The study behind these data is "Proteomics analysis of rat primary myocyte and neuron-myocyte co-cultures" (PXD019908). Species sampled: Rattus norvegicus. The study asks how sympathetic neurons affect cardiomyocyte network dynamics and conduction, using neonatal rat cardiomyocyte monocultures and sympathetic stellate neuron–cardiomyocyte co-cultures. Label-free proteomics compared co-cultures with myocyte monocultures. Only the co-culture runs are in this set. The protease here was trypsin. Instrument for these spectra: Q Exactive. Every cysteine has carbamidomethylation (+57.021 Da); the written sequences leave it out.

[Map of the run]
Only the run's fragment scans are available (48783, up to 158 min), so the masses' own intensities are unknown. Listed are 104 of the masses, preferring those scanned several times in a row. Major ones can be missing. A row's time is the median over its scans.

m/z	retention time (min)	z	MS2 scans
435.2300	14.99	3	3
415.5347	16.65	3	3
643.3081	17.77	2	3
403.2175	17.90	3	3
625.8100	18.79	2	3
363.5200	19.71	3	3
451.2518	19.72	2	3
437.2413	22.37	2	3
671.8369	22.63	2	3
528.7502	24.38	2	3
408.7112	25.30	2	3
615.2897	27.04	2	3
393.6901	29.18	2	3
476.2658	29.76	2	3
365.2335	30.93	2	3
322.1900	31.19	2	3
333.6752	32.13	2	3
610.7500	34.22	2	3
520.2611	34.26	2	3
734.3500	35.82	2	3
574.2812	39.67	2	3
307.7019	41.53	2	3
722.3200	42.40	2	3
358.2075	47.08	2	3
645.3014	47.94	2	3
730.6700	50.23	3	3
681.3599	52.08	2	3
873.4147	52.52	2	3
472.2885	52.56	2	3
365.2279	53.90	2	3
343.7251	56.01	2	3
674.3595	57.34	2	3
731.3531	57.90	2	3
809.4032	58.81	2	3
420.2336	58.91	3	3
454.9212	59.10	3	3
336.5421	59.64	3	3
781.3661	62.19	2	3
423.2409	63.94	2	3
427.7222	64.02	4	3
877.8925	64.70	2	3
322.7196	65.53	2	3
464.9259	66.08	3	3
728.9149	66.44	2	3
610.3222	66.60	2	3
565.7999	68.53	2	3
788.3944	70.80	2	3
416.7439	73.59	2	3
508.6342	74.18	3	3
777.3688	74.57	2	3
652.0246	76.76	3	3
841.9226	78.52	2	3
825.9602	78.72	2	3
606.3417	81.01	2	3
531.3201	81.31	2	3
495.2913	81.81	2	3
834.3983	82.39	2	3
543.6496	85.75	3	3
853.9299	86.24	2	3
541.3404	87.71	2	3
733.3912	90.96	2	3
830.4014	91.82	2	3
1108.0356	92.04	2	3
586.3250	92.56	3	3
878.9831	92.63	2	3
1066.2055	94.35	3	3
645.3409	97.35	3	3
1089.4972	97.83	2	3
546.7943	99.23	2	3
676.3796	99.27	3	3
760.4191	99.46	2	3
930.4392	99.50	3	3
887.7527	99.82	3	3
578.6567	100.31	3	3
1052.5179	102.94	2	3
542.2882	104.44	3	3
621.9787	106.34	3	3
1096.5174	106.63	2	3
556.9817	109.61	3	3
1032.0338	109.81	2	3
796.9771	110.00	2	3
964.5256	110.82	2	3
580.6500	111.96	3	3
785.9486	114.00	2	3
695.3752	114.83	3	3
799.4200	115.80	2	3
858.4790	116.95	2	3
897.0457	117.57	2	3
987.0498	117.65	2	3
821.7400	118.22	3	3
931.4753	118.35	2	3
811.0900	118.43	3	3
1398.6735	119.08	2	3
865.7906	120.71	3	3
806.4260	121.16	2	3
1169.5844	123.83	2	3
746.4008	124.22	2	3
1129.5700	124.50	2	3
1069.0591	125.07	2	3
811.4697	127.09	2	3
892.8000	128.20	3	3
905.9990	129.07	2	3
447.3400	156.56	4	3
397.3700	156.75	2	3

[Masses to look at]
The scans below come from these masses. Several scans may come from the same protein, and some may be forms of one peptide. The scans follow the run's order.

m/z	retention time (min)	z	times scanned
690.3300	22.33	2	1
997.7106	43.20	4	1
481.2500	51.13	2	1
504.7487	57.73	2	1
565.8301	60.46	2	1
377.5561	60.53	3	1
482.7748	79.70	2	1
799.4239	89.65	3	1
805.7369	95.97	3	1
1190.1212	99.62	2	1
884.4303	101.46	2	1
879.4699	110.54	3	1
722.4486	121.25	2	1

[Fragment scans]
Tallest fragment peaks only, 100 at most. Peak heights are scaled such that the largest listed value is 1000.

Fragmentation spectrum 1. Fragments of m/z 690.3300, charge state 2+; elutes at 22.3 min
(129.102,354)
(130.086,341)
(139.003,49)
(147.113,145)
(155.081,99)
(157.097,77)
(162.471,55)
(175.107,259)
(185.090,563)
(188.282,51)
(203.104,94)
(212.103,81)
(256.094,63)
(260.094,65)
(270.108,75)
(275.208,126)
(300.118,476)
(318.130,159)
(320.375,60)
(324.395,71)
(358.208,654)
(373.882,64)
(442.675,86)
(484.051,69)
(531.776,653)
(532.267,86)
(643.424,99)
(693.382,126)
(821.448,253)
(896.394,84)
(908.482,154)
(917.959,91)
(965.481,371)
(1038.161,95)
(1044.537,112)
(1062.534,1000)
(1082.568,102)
Marked peaks:
ion	m/z
y1-H2O	129.102
y1-NH3	130.086
y1	147.113
internal PG	155.081
a2	175.107
b2-H2O	185.090
b2	203.104
internal DPG	270.108
y2	275.208
b3-H2O	300.118
b3	318.130
y11++	531.776
y6	693.382
y8	821.448
y9	908.482
y10	965.481
y11-H2O	1044.537
y11	1062.534
Leading candidate: TTDPGSGATSTEKK - 90%

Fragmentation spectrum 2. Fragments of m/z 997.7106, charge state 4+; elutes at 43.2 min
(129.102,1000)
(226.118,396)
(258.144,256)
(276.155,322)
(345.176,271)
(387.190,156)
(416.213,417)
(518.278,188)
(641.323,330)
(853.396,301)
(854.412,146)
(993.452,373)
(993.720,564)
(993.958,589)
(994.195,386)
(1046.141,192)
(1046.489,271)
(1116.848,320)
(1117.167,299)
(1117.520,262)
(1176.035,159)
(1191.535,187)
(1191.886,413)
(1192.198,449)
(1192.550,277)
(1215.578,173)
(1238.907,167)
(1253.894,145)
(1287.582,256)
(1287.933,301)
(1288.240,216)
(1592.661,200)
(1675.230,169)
Marked peaks: none
Leading candidate: unknown

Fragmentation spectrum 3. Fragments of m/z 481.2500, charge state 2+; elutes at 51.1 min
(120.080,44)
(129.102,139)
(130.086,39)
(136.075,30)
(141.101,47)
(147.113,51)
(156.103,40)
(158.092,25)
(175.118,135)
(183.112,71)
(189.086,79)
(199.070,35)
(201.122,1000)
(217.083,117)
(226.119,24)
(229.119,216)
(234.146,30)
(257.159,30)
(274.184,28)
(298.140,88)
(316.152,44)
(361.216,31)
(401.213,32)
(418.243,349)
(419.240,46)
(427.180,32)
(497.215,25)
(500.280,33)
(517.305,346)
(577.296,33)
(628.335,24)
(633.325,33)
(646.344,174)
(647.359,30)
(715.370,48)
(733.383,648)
Marked peaks:
ion	m/z
y1-NH3	158.092
y1	175.118
internal SE-CO	189.086
internal SE-H2O	199.070
a2	201.122
internal SE	217.083
b2	229.119
y2-NH3	257.159
y2	274.184
b3-H2O	298.140
b3	316.152
y3	361.216
y4-NH3	401.213
y4	418.243
b4-H2O	427.180
y5-NH3	500.280
y5	517.305
y6-H2O	628.335
y6	646.344
y7-H2O	715.370
y7	733.383
Leading candidate: DLSEVGSVR - 99%

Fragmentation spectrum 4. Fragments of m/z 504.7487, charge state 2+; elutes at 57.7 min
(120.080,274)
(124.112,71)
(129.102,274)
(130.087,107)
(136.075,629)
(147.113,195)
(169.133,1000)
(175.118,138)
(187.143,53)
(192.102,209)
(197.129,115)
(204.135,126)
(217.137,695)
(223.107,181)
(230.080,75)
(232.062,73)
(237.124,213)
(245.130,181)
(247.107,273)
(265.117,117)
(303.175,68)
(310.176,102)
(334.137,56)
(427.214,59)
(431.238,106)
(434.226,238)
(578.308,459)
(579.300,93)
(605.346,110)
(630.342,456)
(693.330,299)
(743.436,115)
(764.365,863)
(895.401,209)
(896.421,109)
Marked peaks:
ion	m/z
Imm-F	120.080
y1	175.118
a2	217.137
b2	245.130
y3	303.175
internal ADF	334.137
y4	431.238
y5	578.308
y6	693.330
y7	764.365
y8	895.401
Leading candidate: LMADFQAGR - 99%

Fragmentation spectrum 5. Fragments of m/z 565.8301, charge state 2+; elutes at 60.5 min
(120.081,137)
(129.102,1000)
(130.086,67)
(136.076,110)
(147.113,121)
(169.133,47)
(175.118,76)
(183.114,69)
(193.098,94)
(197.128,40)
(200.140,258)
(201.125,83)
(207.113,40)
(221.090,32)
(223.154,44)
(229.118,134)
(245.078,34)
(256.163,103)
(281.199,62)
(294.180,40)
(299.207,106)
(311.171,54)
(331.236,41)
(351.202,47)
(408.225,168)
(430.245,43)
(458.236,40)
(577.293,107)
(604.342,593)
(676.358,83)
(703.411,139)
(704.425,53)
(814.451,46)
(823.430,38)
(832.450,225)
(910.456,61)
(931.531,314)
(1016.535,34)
Marked peaks:
ion	m/z
Imm-F	120.081
y1-H2O	129.102
y1-NH3	130.086
y1	147.113
internal VP-CO	169.133
b2-NH3	183.114
internal VP	197.128
b2	200.140
internal VE-CO	201.125
internal VE	229.118
b3-H2O	281.199
y2	294.180
b3	299.207
internal PVGG	311.171
y3	351.202
y4	408.225
internal PVGGF	458.236
y6	604.342
y7	703.411
y8-H2O	814.451
y8	832.450
y9	931.531
Leading candidate: AKVEVPVGGFK - 99%

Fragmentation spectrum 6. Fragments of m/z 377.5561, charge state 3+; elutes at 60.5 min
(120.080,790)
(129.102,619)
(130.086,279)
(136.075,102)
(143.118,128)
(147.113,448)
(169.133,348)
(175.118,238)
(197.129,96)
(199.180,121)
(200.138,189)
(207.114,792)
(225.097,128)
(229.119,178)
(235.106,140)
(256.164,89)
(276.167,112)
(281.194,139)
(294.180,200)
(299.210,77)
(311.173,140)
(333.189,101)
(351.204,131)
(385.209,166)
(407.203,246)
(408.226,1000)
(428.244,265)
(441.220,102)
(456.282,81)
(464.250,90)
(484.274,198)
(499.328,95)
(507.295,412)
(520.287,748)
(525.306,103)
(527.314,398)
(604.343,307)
The same neutral mass as scan 5, at another charge and at about the same time. Shared peaks include that scan's b2, b3, y1, y2, y3, y4 and y6.
Marked peaks:
ion	m/z
Imm-F	120.080
y1-H2O	129.102
y1-NH3	130.086
y1	147.113
internal VP-CO	169.133
internal VP	197.129
b2	200.138
internal VE	229.119
b3-H2O	281.194
y2	294.180
b3	299.210
internal PVGG	311.173
y3-H2O	333.189
y3	351.204
y4	408.226
b4	428.244
internal KVEV	456.282
b10-NH3++	484.274
y5	507.295
b5	527.314
y6	604.343
Leading candidate: AKVEVPVGGFK - 99%

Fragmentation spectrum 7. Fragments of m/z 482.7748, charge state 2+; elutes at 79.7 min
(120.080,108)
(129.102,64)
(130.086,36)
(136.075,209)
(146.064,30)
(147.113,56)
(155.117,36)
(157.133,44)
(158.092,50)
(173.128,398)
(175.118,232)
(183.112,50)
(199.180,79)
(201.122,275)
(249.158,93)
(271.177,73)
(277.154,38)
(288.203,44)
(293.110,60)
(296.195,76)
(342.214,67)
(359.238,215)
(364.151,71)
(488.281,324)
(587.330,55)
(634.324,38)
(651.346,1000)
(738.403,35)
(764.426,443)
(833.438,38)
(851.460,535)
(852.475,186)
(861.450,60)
Marked peaks:
ion	m/z
Imm-Y	136.075
y1-NH3	158.092
a2	173.128
y1	175.118
b2-H2O	183.112
b2	201.122
internal IY-CO	249.158
y2-NH3	271.177
internal IY	277.154
y2	288.203
internal YE	293.110
b3-H2O	296.195
y3-NH3	342.214
y3	359.238
internal YEA	364.151
y4	488.281
y5	651.346
y6	764.426
y7	851.460
Leading candidate: LSIYEALR - 99%

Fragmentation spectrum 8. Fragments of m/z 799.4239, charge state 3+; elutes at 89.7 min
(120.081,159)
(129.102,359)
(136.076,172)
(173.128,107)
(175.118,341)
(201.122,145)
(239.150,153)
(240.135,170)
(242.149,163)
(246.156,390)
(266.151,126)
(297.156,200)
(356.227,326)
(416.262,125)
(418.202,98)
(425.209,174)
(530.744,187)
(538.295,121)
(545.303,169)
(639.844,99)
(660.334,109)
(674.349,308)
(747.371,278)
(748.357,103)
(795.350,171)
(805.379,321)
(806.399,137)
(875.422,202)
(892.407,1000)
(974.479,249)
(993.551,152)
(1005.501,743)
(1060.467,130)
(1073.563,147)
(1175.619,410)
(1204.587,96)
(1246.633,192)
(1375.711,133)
Marked peaks:
ion	m/z
internal LS-CO	173.128
y1	175.118
internal LS	201.122
b2-H2O	239.150
b2-NH3	240.135
internal QL	242.149
internal PAQ	297.156
b3	356.227
y3	416.262
internal PAQQL	538.295
y4	545.303
b12++	639.844
y5	674.349
y6	805.379
y7	892.407
y8	1005.501
y10	1175.619
y11	1246.633
y12	1375.711
Leading candidate: QKVPAQQLQEAGILSMEELQR - 99%

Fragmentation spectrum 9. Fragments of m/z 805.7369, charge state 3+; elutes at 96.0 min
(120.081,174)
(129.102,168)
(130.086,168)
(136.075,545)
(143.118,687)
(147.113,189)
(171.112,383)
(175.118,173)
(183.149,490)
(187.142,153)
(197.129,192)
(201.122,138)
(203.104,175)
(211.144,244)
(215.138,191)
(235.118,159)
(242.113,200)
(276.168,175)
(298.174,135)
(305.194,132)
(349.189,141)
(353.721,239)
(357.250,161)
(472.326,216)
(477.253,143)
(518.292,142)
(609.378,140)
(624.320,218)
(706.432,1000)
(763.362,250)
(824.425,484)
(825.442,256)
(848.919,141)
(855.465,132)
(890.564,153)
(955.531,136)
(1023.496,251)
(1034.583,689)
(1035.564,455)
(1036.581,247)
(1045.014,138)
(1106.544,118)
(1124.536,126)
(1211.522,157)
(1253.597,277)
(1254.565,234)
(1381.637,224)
Marked peaks:
ion	m/z
Imm-F	120.081
y1-H2O	129.102
y1-NH3	130.086
Imm-Y	136.075
a2	143.118
y1	147.113
b2	171.112
internal PI-CO	183.149
internal VT	201.122
internal PI	211.144
internal PIS	298.174
y3	349.189
y4	477.253
y5	624.320
b7	763.362
y7	824.425
b9	1023.496
y9	1034.583
b10-H2O	1106.544
b10	1124.536
b11	1253.597
b12	1381.637
Leading candidate: AVTGYRDPYTEQPISLFQAMK - 99%

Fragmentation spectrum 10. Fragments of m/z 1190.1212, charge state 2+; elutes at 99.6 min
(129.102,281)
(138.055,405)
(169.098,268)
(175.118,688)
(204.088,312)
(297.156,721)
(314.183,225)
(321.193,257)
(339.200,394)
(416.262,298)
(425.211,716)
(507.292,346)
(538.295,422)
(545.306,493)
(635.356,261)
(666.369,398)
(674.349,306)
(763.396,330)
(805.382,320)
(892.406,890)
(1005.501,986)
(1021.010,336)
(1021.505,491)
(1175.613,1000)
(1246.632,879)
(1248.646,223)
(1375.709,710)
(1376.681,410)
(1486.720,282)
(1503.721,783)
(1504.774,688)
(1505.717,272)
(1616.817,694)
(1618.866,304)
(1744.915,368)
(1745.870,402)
Compared with scan 8, the neutral mass is about 17.02 Da lighter. Shared peaks include scan 8's y4, y5, y6, y7, y8, y10, y11 and y12. Moved by the same mass: scan 8's b3 to 339.200.
Marked peaks:
ion	m/z
internal PA	169.098
y1	175.118
internal PAQ	297.156
b3-H2O	321.193
b3	339.200
y3	416.262
internal PAQQ	425.211
b5	507.292
internal PAQQL	538.295
y4	545.306
b6	635.356
y5	674.349
b7	763.396
y6	805.382
y7	892.406
y8	1005.501
y18++	1021.010
y18++ isotope	1021.505
y10	1175.613
y11	1246.632
y12	1375.709
y13-NH3	1486.720
y13	1503.721
y14	1616.817
y15	1744.915
Leading candidate: [Gln->pyro-Glu]-QKVPAQQLQEAGILSMEELQR - 99%

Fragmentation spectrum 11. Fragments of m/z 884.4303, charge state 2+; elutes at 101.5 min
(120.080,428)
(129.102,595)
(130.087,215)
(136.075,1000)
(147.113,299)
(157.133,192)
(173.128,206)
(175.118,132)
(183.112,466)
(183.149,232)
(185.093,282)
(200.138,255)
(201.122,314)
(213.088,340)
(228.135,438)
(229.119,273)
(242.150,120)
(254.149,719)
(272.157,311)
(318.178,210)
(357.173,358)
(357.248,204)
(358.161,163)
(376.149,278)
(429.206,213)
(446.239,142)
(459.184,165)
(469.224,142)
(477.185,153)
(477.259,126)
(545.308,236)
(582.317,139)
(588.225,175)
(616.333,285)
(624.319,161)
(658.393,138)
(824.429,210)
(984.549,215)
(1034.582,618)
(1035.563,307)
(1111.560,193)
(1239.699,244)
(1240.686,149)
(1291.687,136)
Against scan 9, this peptide measures about 647.34 Da lighter. Recurring here: scan 9's y1, y5, y7 and y9. Moved by the same mass: scan 9's b9 to 376.149 (b3 here).
Marked peaks:
ion	m/z
Imm-F	120.080
y1-H2O	129.102
y1-NH3	130.087
Imm-Y	136.075
y1	147.113
a2	185.093
b2	213.088
b3	376.149
b4-H2O	459.184
b5-H2O	588.225
y5	624.319
y7	824.429
y9	1034.582
y11	1291.687
Leading candidate: DPYTEQPISLFQAMK - 99%

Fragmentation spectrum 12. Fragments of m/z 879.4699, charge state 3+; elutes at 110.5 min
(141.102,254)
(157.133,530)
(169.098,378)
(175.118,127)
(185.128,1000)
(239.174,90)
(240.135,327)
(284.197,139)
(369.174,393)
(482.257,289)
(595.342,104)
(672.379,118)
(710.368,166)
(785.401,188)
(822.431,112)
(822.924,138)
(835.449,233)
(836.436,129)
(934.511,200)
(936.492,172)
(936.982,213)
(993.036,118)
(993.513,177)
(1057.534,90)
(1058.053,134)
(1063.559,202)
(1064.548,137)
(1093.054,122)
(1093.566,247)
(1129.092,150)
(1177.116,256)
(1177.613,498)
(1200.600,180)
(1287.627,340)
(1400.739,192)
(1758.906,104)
Marked peaks:
ion	m/z
internal PA-CO	141.102
a2	157.133
internal PA	169.098
y1	175.118
b2	185.128
internal PAA	240.135
b3	284.197
internal PAAELL	595.342
y5	672.379
y14++	822.431
y6	835.449
y7	934.511
y16++	936.492
y17++	993.036
y18++	1057.534
y8	1063.559
y19++	1093.054
y21++	1177.116
y21++ isotope	1177.613
y9	1200.600
y10	1287.627
y11	1400.739
y15	1758.906
Leading candidate: ALVPAAELLDSGVISHEVYQQLQR - 99%

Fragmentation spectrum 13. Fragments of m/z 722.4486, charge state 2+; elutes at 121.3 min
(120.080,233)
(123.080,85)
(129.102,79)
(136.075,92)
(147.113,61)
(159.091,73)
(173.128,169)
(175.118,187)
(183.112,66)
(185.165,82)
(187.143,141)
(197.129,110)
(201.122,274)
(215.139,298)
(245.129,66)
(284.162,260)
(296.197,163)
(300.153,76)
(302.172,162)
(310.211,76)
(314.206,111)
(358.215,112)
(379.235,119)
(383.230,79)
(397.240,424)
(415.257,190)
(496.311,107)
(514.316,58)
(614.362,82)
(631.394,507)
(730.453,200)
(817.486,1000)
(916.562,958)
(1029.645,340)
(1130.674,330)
Marked peaks:
ion	m/z
Imm-F	120.080
a2	173.128
y1	175.118
b2-H2O	183.112
internal IT-CO	187.143
internal VP	197.129
b2	201.122
internal IT	215.139
internal PF	245.129
internal SVP	284.162
b3-H2O	296.197
internal SIT	302.172
b3	314.206
internal VSVP	383.230
b4-H2O	397.240
b4	415.257
y5-NH3	614.362
y5	631.394
y6	730.453
y7	817.486
y8	916.562
y9	1029.645
y10	1130.674
Leading candidate: ISITLVSVPFLVR - 99%

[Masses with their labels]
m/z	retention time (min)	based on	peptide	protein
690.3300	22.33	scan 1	TTDPGSGATSTEKK	Fam210b
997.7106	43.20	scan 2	unknown	-
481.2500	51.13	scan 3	DLSEVGSVR	Plec
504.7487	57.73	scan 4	LMADFQAGR	Plec
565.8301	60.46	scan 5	AKVEVPVGGFK	Plec
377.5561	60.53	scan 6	AKVEVPVGGFK	Plec
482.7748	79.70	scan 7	LSIYEALR	Plec
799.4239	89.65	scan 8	QKVPAQQLQEAGILSMEELQR	Plec
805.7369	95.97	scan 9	AVTGYRDPYTEQPISLFQAMK	Plec
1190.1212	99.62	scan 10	[Gln->pyro-Glu]-QKVPAQQLQEAGILSMEELQR	Plec
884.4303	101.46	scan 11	DPYTEQPISLFQAMK	Plec
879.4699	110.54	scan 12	ALVPAAELLDSGVISHEVYQQLQR	Plec
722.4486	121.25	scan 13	ISITLVSVPFLVR	Fam210b

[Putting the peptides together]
- Scans 1 and 13: 2 peptides of Similar to RIKEN cDNA 2010011I20 (Predicted), isoform CRA_a (Fam210b, F7FD17). These scans cover residues 67-80 and 163-175 of its 190 residues.
- Scans 3, 4, 5, 6, 7, 8, 9, 10, 11 and 12: 8 peptides of Plectin (Plec, P30427). These scans cover residues 2791-2811, 3119-3142, 3178-3185, 3377-3387, 3480-3488, 3744-3752 and 3907-3927 of its 4687 residues.